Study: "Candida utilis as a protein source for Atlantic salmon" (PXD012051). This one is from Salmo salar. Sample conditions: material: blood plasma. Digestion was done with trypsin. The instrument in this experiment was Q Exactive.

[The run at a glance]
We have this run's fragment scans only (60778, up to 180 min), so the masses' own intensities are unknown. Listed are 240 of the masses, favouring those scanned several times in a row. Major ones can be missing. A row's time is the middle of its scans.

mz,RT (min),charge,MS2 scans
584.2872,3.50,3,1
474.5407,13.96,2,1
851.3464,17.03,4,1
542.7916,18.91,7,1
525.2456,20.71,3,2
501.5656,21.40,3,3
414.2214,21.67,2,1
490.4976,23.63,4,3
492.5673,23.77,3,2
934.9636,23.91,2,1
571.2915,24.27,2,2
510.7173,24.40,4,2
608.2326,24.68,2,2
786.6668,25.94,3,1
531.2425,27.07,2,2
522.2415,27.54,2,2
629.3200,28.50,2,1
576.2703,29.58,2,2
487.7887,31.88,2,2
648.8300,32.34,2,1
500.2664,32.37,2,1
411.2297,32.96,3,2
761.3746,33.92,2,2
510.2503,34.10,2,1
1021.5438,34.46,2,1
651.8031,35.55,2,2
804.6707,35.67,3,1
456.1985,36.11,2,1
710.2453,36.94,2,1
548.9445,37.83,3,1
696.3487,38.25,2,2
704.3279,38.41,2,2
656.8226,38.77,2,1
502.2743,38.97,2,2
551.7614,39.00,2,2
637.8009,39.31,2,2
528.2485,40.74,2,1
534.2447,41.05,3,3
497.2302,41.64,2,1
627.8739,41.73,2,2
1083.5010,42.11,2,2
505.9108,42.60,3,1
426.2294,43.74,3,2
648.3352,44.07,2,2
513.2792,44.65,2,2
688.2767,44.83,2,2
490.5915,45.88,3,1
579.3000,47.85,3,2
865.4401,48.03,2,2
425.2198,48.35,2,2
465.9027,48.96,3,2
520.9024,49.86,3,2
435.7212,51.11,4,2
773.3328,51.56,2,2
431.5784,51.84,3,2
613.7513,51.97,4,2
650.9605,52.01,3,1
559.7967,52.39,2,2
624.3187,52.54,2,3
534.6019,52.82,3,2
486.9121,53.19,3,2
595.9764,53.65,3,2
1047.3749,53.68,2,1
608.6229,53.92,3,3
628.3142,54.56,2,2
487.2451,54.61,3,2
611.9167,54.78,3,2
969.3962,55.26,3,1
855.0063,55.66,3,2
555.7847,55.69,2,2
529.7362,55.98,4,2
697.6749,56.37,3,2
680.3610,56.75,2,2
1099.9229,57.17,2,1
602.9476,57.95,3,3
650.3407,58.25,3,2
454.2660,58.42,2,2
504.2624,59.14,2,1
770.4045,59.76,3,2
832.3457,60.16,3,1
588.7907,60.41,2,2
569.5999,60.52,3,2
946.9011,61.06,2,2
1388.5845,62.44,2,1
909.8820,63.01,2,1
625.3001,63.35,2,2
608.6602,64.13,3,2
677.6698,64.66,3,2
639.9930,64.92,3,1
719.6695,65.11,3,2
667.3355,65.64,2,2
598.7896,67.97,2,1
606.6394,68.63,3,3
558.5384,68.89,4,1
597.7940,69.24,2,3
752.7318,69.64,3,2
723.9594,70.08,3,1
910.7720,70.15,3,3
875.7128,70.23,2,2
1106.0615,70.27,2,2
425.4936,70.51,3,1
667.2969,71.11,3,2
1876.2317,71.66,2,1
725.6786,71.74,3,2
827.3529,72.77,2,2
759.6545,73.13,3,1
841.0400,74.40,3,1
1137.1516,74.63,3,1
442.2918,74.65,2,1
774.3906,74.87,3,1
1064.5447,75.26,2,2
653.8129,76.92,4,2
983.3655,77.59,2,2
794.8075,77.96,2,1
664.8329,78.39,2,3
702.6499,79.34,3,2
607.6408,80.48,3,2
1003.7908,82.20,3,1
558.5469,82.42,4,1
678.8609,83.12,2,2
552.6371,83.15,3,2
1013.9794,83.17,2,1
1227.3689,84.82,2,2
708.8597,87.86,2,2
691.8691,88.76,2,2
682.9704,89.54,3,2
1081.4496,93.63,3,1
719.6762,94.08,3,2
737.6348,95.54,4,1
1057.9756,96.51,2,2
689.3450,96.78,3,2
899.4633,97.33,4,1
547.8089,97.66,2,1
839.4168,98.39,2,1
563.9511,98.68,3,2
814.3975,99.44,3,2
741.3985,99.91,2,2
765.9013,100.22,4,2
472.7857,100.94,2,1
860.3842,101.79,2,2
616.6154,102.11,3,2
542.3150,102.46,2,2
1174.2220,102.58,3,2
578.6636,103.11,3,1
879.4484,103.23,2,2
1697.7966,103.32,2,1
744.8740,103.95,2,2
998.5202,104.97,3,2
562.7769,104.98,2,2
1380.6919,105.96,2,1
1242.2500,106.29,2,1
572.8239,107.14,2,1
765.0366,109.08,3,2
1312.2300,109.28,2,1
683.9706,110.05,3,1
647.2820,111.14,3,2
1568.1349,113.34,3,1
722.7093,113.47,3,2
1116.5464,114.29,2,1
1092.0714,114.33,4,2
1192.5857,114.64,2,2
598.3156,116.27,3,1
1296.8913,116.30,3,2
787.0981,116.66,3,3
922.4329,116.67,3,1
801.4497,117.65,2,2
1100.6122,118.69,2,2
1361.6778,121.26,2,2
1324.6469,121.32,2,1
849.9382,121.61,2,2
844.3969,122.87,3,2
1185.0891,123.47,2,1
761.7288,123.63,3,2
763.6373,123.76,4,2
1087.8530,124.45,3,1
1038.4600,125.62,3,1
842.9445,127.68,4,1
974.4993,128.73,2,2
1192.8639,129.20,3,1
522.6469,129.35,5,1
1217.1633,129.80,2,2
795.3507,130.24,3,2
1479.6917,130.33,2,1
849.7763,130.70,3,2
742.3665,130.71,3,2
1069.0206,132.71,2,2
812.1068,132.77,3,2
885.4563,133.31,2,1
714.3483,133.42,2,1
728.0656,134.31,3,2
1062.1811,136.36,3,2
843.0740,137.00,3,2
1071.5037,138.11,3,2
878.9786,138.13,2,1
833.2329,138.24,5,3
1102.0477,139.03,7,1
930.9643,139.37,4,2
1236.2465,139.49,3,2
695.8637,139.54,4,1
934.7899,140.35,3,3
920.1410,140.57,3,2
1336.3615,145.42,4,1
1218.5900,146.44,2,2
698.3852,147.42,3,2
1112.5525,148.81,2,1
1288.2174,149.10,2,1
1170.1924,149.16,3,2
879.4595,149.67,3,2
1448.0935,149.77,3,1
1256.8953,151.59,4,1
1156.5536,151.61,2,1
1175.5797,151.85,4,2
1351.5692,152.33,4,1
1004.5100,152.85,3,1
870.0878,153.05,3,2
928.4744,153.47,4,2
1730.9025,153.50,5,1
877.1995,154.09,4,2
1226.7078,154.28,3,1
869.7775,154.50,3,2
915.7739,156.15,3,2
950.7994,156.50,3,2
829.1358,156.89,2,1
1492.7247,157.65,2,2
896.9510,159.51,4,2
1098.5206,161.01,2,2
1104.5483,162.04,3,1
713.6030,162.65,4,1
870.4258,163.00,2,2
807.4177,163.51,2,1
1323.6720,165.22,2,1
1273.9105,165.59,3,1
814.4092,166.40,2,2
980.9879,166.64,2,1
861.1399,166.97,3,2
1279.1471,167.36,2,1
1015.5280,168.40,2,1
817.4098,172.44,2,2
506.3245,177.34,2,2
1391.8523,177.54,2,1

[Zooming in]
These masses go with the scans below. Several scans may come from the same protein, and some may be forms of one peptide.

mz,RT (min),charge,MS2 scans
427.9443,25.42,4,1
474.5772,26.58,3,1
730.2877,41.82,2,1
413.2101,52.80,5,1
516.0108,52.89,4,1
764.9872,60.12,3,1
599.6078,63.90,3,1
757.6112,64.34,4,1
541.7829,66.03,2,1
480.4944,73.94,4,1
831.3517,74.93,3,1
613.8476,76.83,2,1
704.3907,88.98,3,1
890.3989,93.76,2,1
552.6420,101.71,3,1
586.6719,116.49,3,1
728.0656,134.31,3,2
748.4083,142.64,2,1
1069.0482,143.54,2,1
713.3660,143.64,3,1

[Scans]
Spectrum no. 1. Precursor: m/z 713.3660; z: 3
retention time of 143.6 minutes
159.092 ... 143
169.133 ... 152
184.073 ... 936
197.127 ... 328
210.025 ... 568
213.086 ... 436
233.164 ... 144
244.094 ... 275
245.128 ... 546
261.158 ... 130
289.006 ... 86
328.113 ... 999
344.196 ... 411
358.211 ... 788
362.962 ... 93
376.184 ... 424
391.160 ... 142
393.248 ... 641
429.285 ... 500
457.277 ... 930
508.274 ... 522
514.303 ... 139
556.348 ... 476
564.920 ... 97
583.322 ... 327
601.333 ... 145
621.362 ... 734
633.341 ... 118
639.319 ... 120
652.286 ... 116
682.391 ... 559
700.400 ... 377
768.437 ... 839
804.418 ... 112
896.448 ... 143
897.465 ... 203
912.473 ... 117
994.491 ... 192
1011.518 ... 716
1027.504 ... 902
Plausible peptides:
#1 VPFIVGSPDDVNEFLDFVK with an M+1 precursor: 0.98
From: Fructose-1,6-bisphosphatase isozyme 2 (fbp2, B5DGL9)
Peaks accounted for: 169.133 is a_2, 197.127 is b_2, 213.086 is int. PD, 233.164 is int. FI-CO, 244.094 is int. NE, 245.128 is int. PF, 261.158 is int. FI, 328.113 is int. PDD, 344.196 is b_3, 358.211 is int. PFI, 376.184 is int. FLD, 391.160 is int. NEF, 393.248 is y_3, 429.285 is a_4, 457.277 is b_4, 508.274 is y_4, 514.303 is int. PFIVG, 556.348 is b_5, 601.333 is int. PFIVGS, 621.362 is y_5, 682.391 is b_7-H2O, 700.400 is b_7, 768.437 is y_6, 897.465 is y_7, 912.473 is b_9, 994.491 is y_8-NH3, 1011.518 is y_8, 1027.504 is b_10

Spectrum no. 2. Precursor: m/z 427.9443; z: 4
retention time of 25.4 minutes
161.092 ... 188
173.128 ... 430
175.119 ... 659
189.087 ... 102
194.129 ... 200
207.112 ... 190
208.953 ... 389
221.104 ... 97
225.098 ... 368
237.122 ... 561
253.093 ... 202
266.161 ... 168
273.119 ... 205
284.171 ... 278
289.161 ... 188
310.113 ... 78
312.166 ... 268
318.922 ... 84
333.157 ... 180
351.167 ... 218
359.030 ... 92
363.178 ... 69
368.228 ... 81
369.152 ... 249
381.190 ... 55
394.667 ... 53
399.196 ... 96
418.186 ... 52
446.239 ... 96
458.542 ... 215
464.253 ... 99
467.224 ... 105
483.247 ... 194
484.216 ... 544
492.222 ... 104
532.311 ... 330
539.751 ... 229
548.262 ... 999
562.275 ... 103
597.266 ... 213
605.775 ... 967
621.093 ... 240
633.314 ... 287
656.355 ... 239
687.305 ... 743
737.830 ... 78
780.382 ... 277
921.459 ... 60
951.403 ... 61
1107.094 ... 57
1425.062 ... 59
Plausible peptides:
#1 FSTYDKDNDRYER: 0.99
From: Fibrinogen-like protein 1 (fgl1, A0A1S3SVF8)
Peaks accounted for: 161.092 is int. ST-CO, 175.119 is y_1, 189.087 is int. ST, 207.112 is a_2, 312.166 is y_4++, 418.186 is y_6-NH3++, 458.542 is y_10+++, 467.224 is y_3, 484.216 is y_7++, 492.222 is y_11+++, 539.751 is y_8-NH3++, 548.262 is y_8++, 597.266 is y_9-NH3++, 605.775 is y_9++, 687.305 is y_10++, 737.830 is y_11++
Likely interfering peptide: SHSGPQAQHFAC(cam)INR [z=4] - 225.098 is b_2, 289.161 is y_2, 369.152 is b_4, 562.275 is y_4, 633.314 is y_5, 780.382 is y_6

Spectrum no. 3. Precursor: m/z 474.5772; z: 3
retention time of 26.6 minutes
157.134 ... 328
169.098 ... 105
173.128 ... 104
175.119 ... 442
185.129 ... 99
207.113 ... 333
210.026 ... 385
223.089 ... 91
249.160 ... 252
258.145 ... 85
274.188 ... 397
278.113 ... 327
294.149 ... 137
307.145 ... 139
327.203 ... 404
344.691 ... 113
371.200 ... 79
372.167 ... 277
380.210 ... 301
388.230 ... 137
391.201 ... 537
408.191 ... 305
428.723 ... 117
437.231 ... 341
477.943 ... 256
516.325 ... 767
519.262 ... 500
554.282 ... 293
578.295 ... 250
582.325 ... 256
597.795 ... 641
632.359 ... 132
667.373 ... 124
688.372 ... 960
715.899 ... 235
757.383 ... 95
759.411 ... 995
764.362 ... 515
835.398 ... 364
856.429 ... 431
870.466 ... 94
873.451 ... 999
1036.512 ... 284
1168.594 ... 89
Plausible peptides:
#1 GGISAYNAGDKNVR: 0.99
From: Lysozyme g (lysG, A6PZ97)
Peaks accounted for: 175.119 is y_1, 258.145 is int. GIS, 274.188 is y_2, 278.113 is int. YN, 344.691 is y_6++, 371.200 is y_3-NH3, 380.210 is y_7++, 388.230 is y_3, 437.231 is y_8++, 516.325 is y_4, 554.282 is y_10++, 597.795 is y_11++, 688.372 is y_6, 759.411 is y_7, 856.429 is y_8-NH3, 873.451 is y_8, 1036.512 is y_9

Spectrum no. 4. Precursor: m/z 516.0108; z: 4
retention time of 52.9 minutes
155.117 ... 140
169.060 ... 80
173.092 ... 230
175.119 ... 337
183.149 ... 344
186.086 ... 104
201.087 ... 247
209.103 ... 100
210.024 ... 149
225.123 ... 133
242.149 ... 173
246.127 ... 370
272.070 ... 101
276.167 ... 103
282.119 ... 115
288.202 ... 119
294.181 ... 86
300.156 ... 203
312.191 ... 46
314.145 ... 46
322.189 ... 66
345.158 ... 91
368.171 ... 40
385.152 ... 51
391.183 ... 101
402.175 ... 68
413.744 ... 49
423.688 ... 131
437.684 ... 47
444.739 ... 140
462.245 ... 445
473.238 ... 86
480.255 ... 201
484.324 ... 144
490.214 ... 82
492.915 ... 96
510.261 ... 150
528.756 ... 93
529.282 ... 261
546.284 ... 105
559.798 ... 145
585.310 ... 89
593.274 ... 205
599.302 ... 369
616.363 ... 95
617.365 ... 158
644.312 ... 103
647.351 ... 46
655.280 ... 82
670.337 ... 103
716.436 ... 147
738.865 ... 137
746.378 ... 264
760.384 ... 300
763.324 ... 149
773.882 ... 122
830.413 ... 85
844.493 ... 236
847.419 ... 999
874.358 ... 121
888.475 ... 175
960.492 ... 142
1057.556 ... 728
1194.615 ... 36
Plausible peptides:
#1 LQC(cam)LAHGSHPITFHWTR: 0.99
From: Basement membrane-specific heparan sulfate proteoglycan core protein (LOC106592278, A0ABM3CJF6)
Peaks accounted for: 175.119 is y_1, 209.103 is int. AH, 225.123 is b_2-NH3, 242.149 is b_2, 276.167 is y_2, 282.119 is int. HGS, 294.181 is int. PIT-H2O, 300.156 is y_4++, 312.191 is int. PIT, 322.189 is int. LAH, 345.158 is int. C(cam)LA, 385.152 is b_3-NH3, 402.175 is b_3, 462.245 is y_3, 529.282 is y_8++, 599.302 is y_4, 746.378 is y_5, 773.882 is y_13++, 847.419 is y_6, 1057.556 is y_8, 1194.615 is y_9

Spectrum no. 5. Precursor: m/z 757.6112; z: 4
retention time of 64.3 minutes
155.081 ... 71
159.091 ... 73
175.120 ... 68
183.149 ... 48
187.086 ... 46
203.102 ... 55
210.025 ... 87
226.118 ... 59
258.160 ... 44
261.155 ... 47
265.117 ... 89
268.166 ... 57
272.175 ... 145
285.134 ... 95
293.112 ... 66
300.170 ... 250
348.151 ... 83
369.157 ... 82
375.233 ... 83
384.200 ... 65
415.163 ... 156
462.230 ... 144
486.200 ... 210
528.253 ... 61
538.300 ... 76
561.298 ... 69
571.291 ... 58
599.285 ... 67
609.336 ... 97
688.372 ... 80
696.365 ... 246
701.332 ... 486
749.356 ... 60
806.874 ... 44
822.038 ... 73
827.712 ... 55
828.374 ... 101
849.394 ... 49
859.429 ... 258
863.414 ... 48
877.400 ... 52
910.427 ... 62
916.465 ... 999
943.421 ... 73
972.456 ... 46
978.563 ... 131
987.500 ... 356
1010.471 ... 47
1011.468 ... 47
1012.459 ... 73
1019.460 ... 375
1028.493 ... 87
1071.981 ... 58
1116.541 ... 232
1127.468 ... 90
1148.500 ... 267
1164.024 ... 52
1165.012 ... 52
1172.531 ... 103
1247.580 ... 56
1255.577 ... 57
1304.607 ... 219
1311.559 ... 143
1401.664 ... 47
Plausible peptides:
#1 IWVFHSNSGLC(cam)LDNKKDYC(cam)QVNSNK with an M+1 precursor: 0.98
From: Protein AMBP (LOC100136563, A0A1S3LTS1)
Peaks accounted for: 159.091 is imm. W, 261.155 is y_2, 272.175 is a_2, 300.170 is b_2, 384.200 is int. VFH, 462.230 is y_4, 561.298 is y_5, 571.291 is b_10++, 749.356 is y_12++, 806.874 is y_13++, 827.712 is y_21+++, 849.394 is y_7, 863.414 is y_14++, 943.421 is y_15++, 1010.471 is b_9-H2O, 1011.468 is b_9-NH3, 1012.459 is y_8, 1019.460 is y_17-H2O++, 1028.493 is b_9, 1071.981 is y_18++, 1127.468 is y_9, 1164.024 is y_20-NH3++, 1172.531 is y_20++, 1255.577 is y_10

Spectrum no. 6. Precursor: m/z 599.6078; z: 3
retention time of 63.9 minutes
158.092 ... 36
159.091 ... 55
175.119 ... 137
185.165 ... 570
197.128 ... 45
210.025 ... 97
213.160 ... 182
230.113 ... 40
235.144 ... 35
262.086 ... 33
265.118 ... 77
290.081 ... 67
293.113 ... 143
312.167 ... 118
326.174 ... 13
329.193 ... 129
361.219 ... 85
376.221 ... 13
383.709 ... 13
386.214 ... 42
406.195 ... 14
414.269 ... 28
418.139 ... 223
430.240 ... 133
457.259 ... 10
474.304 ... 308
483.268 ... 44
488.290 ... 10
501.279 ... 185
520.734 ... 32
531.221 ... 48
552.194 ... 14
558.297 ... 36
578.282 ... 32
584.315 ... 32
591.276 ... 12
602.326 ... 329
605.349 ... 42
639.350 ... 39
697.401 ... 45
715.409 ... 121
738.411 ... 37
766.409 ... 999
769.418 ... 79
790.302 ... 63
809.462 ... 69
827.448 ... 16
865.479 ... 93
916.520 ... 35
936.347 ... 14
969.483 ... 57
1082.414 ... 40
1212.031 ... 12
Plausible peptides:
#1 C(cam)EQISGDYELTATPGR: 0.99
From: Protein AMBP (LOC100136563, A0A1S3LTS1)
Peaks accounted for: 158.092 is y_1-NH3, 175.119 is y_1, 262.086 is a_2, 290.081 is b_2, 312.167 is y_3-NH3, 329.193 is y_3, 406.195 is int. YEL, 418.139 is b_3, 430.240 is y_4, 483.268 is y_5-H2O, 501.279 is y_5, 531.221 is b_4, 584.315 is y_6-H2O, 602.326 is y_6, 697.401 is y_7-H2O, 715.409 is y_7, 790.302 is b_7, 936.347 is b_8-NH3, 1082.414 is b_9

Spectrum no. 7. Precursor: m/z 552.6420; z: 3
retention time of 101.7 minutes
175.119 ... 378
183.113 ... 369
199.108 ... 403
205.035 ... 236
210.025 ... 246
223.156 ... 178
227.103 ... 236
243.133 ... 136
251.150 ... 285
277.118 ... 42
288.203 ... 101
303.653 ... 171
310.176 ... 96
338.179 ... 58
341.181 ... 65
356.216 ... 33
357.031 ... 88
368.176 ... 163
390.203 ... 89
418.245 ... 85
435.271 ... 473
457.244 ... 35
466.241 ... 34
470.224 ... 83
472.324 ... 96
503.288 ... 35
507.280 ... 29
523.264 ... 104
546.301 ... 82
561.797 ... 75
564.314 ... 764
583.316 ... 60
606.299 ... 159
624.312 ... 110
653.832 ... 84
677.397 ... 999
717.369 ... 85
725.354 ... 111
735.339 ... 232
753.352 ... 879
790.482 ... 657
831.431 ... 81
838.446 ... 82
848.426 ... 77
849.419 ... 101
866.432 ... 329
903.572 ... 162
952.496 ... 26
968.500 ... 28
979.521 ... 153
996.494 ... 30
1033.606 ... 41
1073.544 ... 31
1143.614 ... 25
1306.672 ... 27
Plausible peptides:
#1 HISQGTEILIEFIR: 0.99
From: Lysozyme g (lysG, A6PZ97)
Peaks accounted for: 175.119 is y_1, 223.156 is a_2, 243.133 is int. EI, 251.150 is b_2, 277.118 is int. EF, 288.203 is y_2, 303.653 is b_6-H2O++, 338.179 is b_3, 356.216 is int. EIL, 368.176 is b_7-H2O++, 390.203 is int. IEF, 418.245 is y_3-NH3, 435.271 is y_3, 466.241 is b_4, 503.288 is int. LIEF, 523.264 is b_5, 546.301 is y_4-H2O, 564.314 is y_4, 606.299 is b_6-H2O, 624.312 is b_6, 677.397 is y_5, 725.354 is a_7, 735.339 is b_7-H2O, 753.352 is b_7, 790.482 is y_6, 838.446 is a_8, 848.426 is b_8-H2O, 866.432 is b_8, 903.572 is y_7, 979.521 is b_9

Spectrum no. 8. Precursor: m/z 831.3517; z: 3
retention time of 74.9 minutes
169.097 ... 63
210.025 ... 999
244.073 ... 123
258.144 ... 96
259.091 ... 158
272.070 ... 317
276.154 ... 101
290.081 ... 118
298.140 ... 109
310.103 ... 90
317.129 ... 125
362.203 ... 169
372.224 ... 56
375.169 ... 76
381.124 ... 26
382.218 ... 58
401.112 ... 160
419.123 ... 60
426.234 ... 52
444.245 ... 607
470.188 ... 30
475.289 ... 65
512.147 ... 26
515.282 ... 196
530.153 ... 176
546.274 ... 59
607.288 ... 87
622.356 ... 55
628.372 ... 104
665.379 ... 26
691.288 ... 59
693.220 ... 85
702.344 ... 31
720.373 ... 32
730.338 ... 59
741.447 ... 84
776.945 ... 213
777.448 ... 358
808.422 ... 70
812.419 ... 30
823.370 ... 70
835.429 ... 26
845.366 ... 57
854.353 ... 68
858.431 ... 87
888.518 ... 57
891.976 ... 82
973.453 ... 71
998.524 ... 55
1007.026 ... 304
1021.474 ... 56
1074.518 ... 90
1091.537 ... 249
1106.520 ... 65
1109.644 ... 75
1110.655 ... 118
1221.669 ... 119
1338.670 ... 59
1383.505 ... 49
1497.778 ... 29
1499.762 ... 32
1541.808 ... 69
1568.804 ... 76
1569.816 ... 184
Plausible peptides:
#1 EC(cam)EEYC(cam)GVMKDPGEGEFLKTN: 0.90
From: Protein AMBP (LOC100136563, A0A1S3LTS1)
Peaks accounted for: 272.070 is b_2-H2O, 290.081 is b_2, 317.129 is int. C(cam)GV, 362.203 is y_3, 375.169 is int. MKD, 381.124 is int. YC(cam)G, 401.112 is b_3-H2O, 419.123 is b_3, 470.188 is int. PGEGE, 475.289 is y_4, 530.153 is b_4-H2O, 546.274 is y_10++, 622.356 is y_5, 693.220 is b_5-H2O, 808.422 is y_7, 1074.518 is y_10-NH3, 1091.537 is y_10, 1383.505 is b_11-H2O

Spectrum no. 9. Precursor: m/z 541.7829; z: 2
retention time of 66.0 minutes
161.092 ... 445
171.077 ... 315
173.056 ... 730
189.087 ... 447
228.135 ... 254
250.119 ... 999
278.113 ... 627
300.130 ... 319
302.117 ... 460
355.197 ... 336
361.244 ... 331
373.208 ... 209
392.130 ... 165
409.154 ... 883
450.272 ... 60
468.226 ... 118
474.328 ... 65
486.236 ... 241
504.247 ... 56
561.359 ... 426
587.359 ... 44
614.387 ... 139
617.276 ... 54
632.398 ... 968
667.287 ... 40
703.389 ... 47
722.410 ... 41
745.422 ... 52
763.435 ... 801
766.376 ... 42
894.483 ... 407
Plausible peptides:
#1 STMMASLTIK: 0.99
From: Basement membrane-specific heparan sulfate proteoglycan core protein (LOC106592278, A0ABM3CJF6)
Peaks accounted for: 161.092 is a_2, 171.077 is b_2-H2O, 189.087 is b_2, 302.117 is b_3-H2O, 361.244 is y_3, 373.208 is int. ASLT, 474.328 is y_4, 561.359 is y_5, 614.387 is y_6-H2O, 632.398 is y_6, 745.422 is y_7-H2O, 763.435 is y_7, 894.483 is y_8

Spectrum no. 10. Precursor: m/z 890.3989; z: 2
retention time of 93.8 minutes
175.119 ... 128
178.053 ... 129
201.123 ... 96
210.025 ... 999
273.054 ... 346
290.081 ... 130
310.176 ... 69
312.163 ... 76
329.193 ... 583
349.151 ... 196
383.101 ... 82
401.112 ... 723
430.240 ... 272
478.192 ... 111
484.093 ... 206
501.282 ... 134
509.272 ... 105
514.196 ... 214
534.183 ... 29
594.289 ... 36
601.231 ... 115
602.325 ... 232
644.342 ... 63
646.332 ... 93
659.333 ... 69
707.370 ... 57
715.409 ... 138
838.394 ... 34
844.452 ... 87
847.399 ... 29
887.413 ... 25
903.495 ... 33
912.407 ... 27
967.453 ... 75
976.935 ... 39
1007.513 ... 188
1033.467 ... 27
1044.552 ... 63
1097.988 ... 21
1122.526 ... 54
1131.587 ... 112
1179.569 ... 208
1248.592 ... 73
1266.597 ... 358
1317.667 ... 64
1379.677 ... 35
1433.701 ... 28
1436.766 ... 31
Compared with scan 6, this peptide measures about 17.02 Da lighter. Shared peaks include that scan's y_1, y_3, y_4, y_5, y_6 and y_7. Moved by the same mass: scan 6's b_3 to 401.112, b_4 to 514.196.
Plausible peptides:
#1 C(pyrocam)EQISGDYELTATPGR: 0.75
From: Protein AMBP (LOC100136563, A0A1S3LTS1), if the peptide is right
Peaks accounted for: 175.119 is y_1, 201.123 is int. IS, 273.054 is b_2, 312.163 is y_3-NH3, 329.193 is y_3, 383.101 is b_3-H2O, 401.112 is b_3, 430.240 is y_4, 501.282 is y_5, 514.196 is b_4, 601.231 is b_5, 602.325 is y_6, 715.409 is y_7, 844.452 is y_8, 1007.513 is y_9, 1179.569 is y_11, 1248.592 is y_12-H2O, 1266.597 is y_12, 1379.677 is y_13

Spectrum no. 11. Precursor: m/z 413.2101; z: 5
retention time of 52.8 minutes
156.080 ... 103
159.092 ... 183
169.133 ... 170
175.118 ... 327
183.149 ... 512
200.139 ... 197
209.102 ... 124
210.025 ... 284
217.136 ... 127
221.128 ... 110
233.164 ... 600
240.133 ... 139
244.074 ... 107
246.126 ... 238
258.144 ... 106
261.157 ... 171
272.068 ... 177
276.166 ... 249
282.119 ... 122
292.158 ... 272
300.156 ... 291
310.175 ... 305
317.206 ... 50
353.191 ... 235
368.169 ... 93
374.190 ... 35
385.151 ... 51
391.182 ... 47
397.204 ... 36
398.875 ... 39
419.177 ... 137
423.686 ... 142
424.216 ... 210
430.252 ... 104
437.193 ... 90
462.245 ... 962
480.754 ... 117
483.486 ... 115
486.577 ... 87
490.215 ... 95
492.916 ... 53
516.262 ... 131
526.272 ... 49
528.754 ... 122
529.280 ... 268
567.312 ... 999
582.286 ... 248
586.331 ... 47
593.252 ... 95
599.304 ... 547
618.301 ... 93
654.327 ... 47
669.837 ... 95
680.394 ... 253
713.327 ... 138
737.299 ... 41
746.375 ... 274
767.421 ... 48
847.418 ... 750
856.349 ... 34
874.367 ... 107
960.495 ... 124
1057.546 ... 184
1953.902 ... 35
Plausible peptides:
#1 LQC(cam)LAHGSHPITFHWTR with an M+1 precursor: 0.95
From: Basement membrane-specific heparan sulfate proteoglycan core protein (LOC106592278, A0ABM3CJF6)
Peaks accounted for: 159.092 is imm. W, 175.118 is y_1, 209.102 is int. AH, 276.166 is y_2, 282.119 is int. HGS, 300.156 is y_4++, 353.191 is y_8+++, 374.190 is a_3, 385.151 is b_3-NH3, 398.875 is y_9+++, 419.177 is int. HGSH, 424.216 is y_6++, 462.245 is y_3, 480.754 is y_7++, 516.262 is y_13+++, 529.280 is y_8++, 582.286 is y_4-NH3, 599.304 is y_4, 669.837 is y_11++, 746.375 is y_5, 847.418 is y_6, 960.495 is y_7, 1057.546 is y_8

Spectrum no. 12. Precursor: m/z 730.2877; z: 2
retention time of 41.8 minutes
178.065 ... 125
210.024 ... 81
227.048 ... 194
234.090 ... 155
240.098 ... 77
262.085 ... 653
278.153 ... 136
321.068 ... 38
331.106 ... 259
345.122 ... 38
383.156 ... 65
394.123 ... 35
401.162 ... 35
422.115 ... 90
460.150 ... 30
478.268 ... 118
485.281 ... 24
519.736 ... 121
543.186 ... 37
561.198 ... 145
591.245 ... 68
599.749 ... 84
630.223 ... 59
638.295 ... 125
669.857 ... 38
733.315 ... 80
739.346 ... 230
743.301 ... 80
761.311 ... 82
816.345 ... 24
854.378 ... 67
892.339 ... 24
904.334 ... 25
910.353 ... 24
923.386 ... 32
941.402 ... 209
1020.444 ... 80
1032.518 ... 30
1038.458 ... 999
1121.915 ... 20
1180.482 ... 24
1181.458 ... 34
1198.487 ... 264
Plausible peptides:
#1 TC(cam)C(cam)PSDTC(cam)SLMK: 0.99
From: Complement C1q-like protein 2 isoform X1 (LOC106601034, A0A1S3R8C1)
Peaks accounted for: 234.090 is a_2, 262.085 is b_2, 278.153 is y_2, 321.068 is int. C(cam)C(cam), 345.122 is int. C(cam)PS, 394.123 is a_3, 401.162 is int. PSDT, 422.115 is b_3, 460.150 is int. C(cam)PSD, 478.268 is y_4, 519.736 is y_9++, 561.198 is int. PSDTC(cam), 599.749 is y_10++, 638.295 is y_5, 739.346 is y_6, 854.378 is y_7, 923.386 is y_8-H2O, 941.402 is y_8, 1020.444 is y_9-H2O, 1038.458 is y_9, 1180.482 is y_10-H2O, 1181.458 is y_10-NH3, 1198.487 is y_10

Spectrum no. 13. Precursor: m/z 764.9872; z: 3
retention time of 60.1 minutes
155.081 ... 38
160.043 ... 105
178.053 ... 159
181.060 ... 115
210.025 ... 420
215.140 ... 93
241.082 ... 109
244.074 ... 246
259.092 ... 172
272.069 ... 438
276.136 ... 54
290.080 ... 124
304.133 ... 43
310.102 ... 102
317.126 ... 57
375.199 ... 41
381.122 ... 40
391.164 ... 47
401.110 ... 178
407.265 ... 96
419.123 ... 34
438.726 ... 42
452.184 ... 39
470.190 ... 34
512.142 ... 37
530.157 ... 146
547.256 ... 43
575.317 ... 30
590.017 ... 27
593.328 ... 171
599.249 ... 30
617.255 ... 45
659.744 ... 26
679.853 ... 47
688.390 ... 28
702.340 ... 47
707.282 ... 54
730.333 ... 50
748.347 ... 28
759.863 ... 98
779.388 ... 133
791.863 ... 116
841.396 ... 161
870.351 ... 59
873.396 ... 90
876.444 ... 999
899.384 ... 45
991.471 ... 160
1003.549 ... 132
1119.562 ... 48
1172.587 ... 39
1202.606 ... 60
Plausible peptides:
#1 EC(cam)EEYC(cam)GVM(ox)KDPGEGEFLK: 0.99
From: Protein AMBP (LOC100136563, A0A1S3LTS1)
Peaks accounted for: 155.081 is int. PG, 241.082 is int. EE-H2O, 259.092 is int. EE, 272.069 is b_2-H2O, 276.136 is int. M(ox)K, 290.080 is b_2, 304.133 is int. GVM(ox), 317.126 is int. C(cam)GV, 381.122 is int. YC(cam)G, 391.164 is int. M(ox)KD, 401.110 is b_3-H2O, 407.265 is y_3, 419.123 is b_3, 438.726 is y_8++, 470.190 is int. PGEGE, 530.157 is b_4-H2O, 575.317 is y_5-H2O, 593.328 is y_5, 617.255 is int. PGEGEF, 759.863 is y_14-CH4SO++, 779.388 is y_7, 791.863 is y_14++, 841.396 is y_15-CH4SO++, 873.396 is y_15++, 876.444 is y_8, 991.471 is y_9, 1119.562 is y_10, 1202.606 is y_11-CH4SO

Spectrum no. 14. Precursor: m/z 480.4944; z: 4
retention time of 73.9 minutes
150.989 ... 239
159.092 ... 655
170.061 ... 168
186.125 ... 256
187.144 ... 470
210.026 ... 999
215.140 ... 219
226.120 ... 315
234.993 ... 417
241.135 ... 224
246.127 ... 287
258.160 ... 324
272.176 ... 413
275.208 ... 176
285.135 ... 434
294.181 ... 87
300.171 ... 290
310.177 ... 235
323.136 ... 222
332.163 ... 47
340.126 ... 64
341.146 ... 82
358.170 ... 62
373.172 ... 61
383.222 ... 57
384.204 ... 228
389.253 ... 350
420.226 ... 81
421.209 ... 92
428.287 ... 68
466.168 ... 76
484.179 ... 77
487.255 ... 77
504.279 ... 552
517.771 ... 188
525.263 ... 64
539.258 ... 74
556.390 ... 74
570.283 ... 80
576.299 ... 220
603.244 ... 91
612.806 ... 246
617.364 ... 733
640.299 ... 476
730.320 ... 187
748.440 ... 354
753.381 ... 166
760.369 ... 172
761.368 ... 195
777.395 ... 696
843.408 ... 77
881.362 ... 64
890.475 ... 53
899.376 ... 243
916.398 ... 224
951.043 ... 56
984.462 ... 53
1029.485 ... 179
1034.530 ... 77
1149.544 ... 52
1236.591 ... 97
Plausible peptides:
#1 IWVFHSN(deam)SGLC(cam)LDNKK: 0.85
#2 IWVFHSNSGLC(cam)LDNKK with an M+1 precursor: 0.10
From: Protein AMBP (LOC100136563, A0A1S3LTS1)
Fragments explained for the first candidate: 159.092 is imm. W, 272.176 is a_2, 275.208 is y_2, 300.171 is b_2, 340.126 is int. HSN(deam), 358.170 is int. DNK, 373.172 is int. N(deam)SGL, 384.204 is int. VFH, 389.253 is y_3, 487.255 is y_4-NH3, 504.279 is y_4, 517.771 is y_9++, 570.283 is int. WVFH, 617.364 is y_5, 760.369 is y_6-NH3, 777.395 is y_6, 890.475 is y_7, 1029.485 is b_9, 1034.530 is y_9, 1236.591 is y_11

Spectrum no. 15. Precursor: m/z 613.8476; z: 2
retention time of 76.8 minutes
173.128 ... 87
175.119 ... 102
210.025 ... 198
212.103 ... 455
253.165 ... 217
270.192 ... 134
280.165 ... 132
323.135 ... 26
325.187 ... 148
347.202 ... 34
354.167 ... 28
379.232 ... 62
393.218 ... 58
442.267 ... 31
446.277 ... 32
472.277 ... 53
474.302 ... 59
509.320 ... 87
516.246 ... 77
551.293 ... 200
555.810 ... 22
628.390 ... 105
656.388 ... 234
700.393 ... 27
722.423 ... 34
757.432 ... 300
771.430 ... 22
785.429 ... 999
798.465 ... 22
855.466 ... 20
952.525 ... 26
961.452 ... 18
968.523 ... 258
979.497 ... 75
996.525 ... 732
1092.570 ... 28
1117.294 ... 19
Plausible peptides:
#1 IRPAAFEPNIV: 0.99
From: Fibrinogen-like protein 1 (fgl1, A0A1S3SVF8)
Peaks accounted for: 212.103 is int. PN, 253.165 is b_2-NH3, 270.192 is b_2, 325.187 is int. PNI, 393.218 is b_7++, 442.267 is y_4, 509.320 is b_5, 516.246 is int. PAAFE, 628.390 is a_6, 656.388 is b_6, 757.432 is a_7, 785.429 is b_7, 979.497 is b_9-NH3, 996.525 is b_9

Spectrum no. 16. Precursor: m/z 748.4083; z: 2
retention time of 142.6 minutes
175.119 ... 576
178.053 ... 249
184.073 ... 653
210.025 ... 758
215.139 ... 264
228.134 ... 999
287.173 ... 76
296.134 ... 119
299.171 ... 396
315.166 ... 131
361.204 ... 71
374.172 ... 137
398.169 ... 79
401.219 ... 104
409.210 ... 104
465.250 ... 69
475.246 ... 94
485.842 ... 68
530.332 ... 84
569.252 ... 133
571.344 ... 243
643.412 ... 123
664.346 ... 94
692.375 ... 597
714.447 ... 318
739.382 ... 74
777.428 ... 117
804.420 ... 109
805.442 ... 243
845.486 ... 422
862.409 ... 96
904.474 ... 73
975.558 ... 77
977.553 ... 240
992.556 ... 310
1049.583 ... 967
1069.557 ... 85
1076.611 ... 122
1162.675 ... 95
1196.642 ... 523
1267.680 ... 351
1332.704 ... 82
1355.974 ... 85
Plausible peptides:
#1 LNAFGFMALELLR with an M+1 precursor: 0.99
From: Carboxylic ester hydrolase (PNBA, B5X1V4)
Peaks accounted for: 175.119 is y_1, 228.134 is b_2, 299.171 is b_3, 530.332 is y_4, 643.412 is y_5, 714.447 is y_6, 845.486 is y_7, 992.556 is y_8, 1049.583 is y_9, 1196.642 is y_10, 1267.680 is y_11

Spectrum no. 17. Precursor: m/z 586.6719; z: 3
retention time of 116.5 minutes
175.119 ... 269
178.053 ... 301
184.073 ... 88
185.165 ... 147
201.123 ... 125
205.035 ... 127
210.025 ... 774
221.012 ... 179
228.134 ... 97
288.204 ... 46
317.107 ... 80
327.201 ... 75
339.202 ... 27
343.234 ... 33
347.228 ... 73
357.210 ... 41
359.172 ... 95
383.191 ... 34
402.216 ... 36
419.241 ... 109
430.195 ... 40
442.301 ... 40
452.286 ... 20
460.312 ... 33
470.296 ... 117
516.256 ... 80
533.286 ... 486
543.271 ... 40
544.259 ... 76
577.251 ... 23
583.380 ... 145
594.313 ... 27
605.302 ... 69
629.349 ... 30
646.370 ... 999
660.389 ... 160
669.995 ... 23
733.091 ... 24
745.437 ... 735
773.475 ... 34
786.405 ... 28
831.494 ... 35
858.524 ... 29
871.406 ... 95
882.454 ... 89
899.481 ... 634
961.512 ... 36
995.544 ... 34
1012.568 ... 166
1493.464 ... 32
Plausible peptides:
#1 KLDILSNDLVINMLR with an M+1 precursor: 0.99
From: Fructose-1,6-bisphosphatase isozyme 2 (fbp2, B5DGL9)
Peaks accounted for: 175.119 is y_1, 201.123 is int. LS, 228.134 is int. IN, 288.204 is y_2, 317.107 is int. SND, 327.201 is int. VIN, 339.202 is b_3-H2O, 357.210 is b_3, 359.172 is int. INM, 402.216 is y_3-NH3, 419.241 is y_3, 430.195 is int. LSND, 442.301 is a_4, 452.286 is b_4-H2O, 470.296 is b_4, 516.256 is y_4-NH3, 533.286 is y_4, 583.380 is b_5, 629.349 is y_5-NH3, 646.370 is y_5, 745.437 is y_6, 858.524 is y_7, 882.454 is b_8-NH3, 899.481 is b_8, 995.544 is b_9-NH3, 1012.568 is b_9

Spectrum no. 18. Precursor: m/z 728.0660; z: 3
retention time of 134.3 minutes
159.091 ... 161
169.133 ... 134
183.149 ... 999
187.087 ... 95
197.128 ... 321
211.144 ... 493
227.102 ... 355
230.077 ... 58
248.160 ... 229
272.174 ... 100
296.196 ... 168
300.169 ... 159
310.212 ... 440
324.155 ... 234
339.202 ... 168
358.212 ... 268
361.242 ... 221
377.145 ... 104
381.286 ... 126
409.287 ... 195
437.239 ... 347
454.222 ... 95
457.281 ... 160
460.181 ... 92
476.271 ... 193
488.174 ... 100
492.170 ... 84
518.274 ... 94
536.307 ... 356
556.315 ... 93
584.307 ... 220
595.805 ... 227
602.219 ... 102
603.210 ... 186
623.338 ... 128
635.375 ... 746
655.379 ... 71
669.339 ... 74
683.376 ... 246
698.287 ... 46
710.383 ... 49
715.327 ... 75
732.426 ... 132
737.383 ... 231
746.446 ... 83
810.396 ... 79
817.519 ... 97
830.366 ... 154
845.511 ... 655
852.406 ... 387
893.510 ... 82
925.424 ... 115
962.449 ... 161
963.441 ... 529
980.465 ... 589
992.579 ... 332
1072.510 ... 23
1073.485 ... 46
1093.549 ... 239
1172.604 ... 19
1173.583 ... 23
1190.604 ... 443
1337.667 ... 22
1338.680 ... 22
Plausible peptides:
#1 VPVLPEPLFPIQDNFDLTK: 0.99
From: Protein AMBP (LOC100136563, A0A1S3LTS1)
Peaks accounted for: 169.133 is a_2, 183.149 is int. LP-CO, 197.128 is b_2, 211.144 is int. LP, 227.102 is int. PE, 230.077 is int. DN, 248.160 is y_2, 296.196 is b_3, 310.212 is int. PVL, 324.155 is int. PEP, 339.202 is int. PIQ, 358.212 is int. PLF, 361.242 is y_3, 377.145 is int. DNF, 437.239 is int. LPEP, 476.271 is y_4, 492.170 is int. DNFD, 536.307 is int. PVLPE, 584.307 is int. PEPLF, 595.805 is y_10++, 623.338 is y_5, 635.375 is b_6, 669.339 is y_11++, 732.426 is b_7, 737.383 is y_6, 817.519 is a_8, 845.511 is b_8, 852.406 is y_7, 962.449 is y_8-H2O, 963.441 is y_8-NH3, 980.465 is y_8, 992.579 is b_9, 1093.549 is y_9, 1173.583 is y_10-NH3, 1190.604 is y_10, 1337.667 is y_11, 1338.680 is y_11 M+1

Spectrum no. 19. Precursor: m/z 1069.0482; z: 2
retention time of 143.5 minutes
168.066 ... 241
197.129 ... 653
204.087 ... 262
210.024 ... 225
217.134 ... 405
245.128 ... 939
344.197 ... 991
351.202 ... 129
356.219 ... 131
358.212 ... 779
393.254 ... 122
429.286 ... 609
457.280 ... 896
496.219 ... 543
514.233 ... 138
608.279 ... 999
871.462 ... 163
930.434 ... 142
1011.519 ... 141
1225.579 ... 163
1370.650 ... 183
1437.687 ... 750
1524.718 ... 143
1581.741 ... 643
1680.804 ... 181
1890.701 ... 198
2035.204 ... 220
Plausible peptides:
#1 VPFIVGSPDDVNEFLDFVK: 0.90
From: Fructose-1,6-bisphosphatase isozyme 2 (fbp2, B5DGL9)
Peaks accounted for: 197.129 is b_2, 217.134 is int. PF-CO, 245.128 is int. PF, 344.197 is b_3, 358.212 is int. PFI, 393.254 is y_3, 429.286 is a_4, 457.280 is b_4, 1011.519 is y_8, 1437.687 is y_12, 1524.718 is y_13, 1581.741 is y_14, 1680.804 is y_15

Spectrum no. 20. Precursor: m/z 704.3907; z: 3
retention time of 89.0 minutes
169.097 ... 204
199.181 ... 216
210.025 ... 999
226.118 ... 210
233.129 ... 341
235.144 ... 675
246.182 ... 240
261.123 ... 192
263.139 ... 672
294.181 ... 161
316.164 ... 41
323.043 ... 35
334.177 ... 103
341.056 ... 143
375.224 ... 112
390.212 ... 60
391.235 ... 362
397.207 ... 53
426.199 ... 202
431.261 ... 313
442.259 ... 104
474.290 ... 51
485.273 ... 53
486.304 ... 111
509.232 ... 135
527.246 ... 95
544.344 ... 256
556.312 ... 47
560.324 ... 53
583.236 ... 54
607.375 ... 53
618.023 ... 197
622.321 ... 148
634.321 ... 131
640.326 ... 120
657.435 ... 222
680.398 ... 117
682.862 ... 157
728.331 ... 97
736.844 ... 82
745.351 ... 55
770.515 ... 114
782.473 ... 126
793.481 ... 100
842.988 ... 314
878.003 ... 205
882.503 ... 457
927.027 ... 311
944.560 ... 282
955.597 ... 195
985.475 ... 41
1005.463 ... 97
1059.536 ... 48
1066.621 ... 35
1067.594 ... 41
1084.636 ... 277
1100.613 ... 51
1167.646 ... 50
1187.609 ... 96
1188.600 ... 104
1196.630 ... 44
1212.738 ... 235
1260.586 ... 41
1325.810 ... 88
Plausible peptides: unknown

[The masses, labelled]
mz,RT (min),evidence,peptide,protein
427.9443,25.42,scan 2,FSTYDKDNDRYER,fgl1
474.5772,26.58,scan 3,GGISAYNAGDKNVR,lysG
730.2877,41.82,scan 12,TC(cam)C(cam)PSDTC(cam)SLMK,Complement C1q-like protein 2 isoform X1 (A0A1S3R8C1)
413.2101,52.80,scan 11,LQC(cam)LAHGSHPITFHWTR with an M+1 precursor,Basement membrane-specific heparan sulfate proteoglycan core protein (A0ABM3CJF6)
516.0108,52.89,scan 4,LQC(cam)LAHGSHPITFHWTR,Basement membrane-specific heparan sulfate proteoglycan core protein (A0ABM3CJF6)
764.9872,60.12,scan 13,EC(cam)EEYC(cam)GVM(ox)KDPGEGEFLK,Protein AMBP (A0A1S3LTS1)
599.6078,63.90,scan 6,C(cam)EQISGDYELTATPGR,Protein AMBP (A0A1S3LTS1)
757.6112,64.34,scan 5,IWVFHSNSGLC(cam)LDNKKDYC(cam)QVNSNK with an M+1 precursor,Protein AMBP (A0A1S3LTS1)
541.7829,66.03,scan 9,STMMASLTIK,Basement membrane-specific heparan sulfate proteoglycan core protein (A0ABM3CJF6)
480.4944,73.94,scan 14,IWVFHSN(deam)SGLC(cam)LDNKK,Protein AMBP (A0A1S3LTS1)
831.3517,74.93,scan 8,EC(cam)EEYC(cam)GVMKDPGEGEFLKTN,Protein AMBP (A0A1S3LTS1)
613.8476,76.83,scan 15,IRPAAFEPNIV,fgl1
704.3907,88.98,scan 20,unknown,-
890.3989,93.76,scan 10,C(pyrocam)EQISGDYELTATPGR (uncertain),"Protein AMBP (A0A1S3LTS1), if the peptide is right"
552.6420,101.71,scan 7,HISQGTEILIEFIR,lysG
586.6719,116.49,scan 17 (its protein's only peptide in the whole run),KLDILSNDLVINMLR with an M+1 precursor,fbp2 (rests on one peptide)
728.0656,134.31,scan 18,VPVLPEPLFPIQDNFDLTK,Protein AMBP (A0A1S3LTS1)
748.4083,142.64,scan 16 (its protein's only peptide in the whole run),LNAFGFMALELLR with an M+1 precursor,PNBA (rests on one peptide)
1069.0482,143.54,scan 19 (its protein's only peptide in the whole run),VPFIVGSPDDVNEFLDFVK,fbp2 (rests on one peptide)
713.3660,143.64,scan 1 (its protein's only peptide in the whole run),VPFIVGSPDDVNEFLDFVK with an M+1 precursor,fbp2 (rests on one peptide)

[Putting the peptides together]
- Scans 1, 17 and 19: 2 peptides of Fructose-1,6-bisphosphatase isozyme 2 (fbp2, B5DGL9). These scans cover residues 75-89 and 320-338 of its 341 residues.
- Scans 2 and 15: 2 peptides of Fibrinogen-like protein 1 (fgl1, A0A1S3SVF8). These scans cover residues 231-243 and 299-309 of its 309 residues.
- Scans 3 and 7: 2 peptides of Lysozyme g (lysG, A6PZ97). These scans cover residues 127-140 and 157-170 of its 200 residues.
- Scans 4, 9 and 11: 2 peptides of Basement membrane-specific heparan sulfate proteoglycan core protein (LOC106592278, A0ABM3CJF6). These scans cover residues 101-110 and 316-332 of its 384 residues.
- Scans 5, 6, 8, 13, 14 and 18: 6 peptides of Protein AMBP (LOC100136563, A0A1S3LTS1). These scans cover residues 20-38, 90-105, 306-330 and 336-356 of its 356 residues. Scan 10 may belong here too.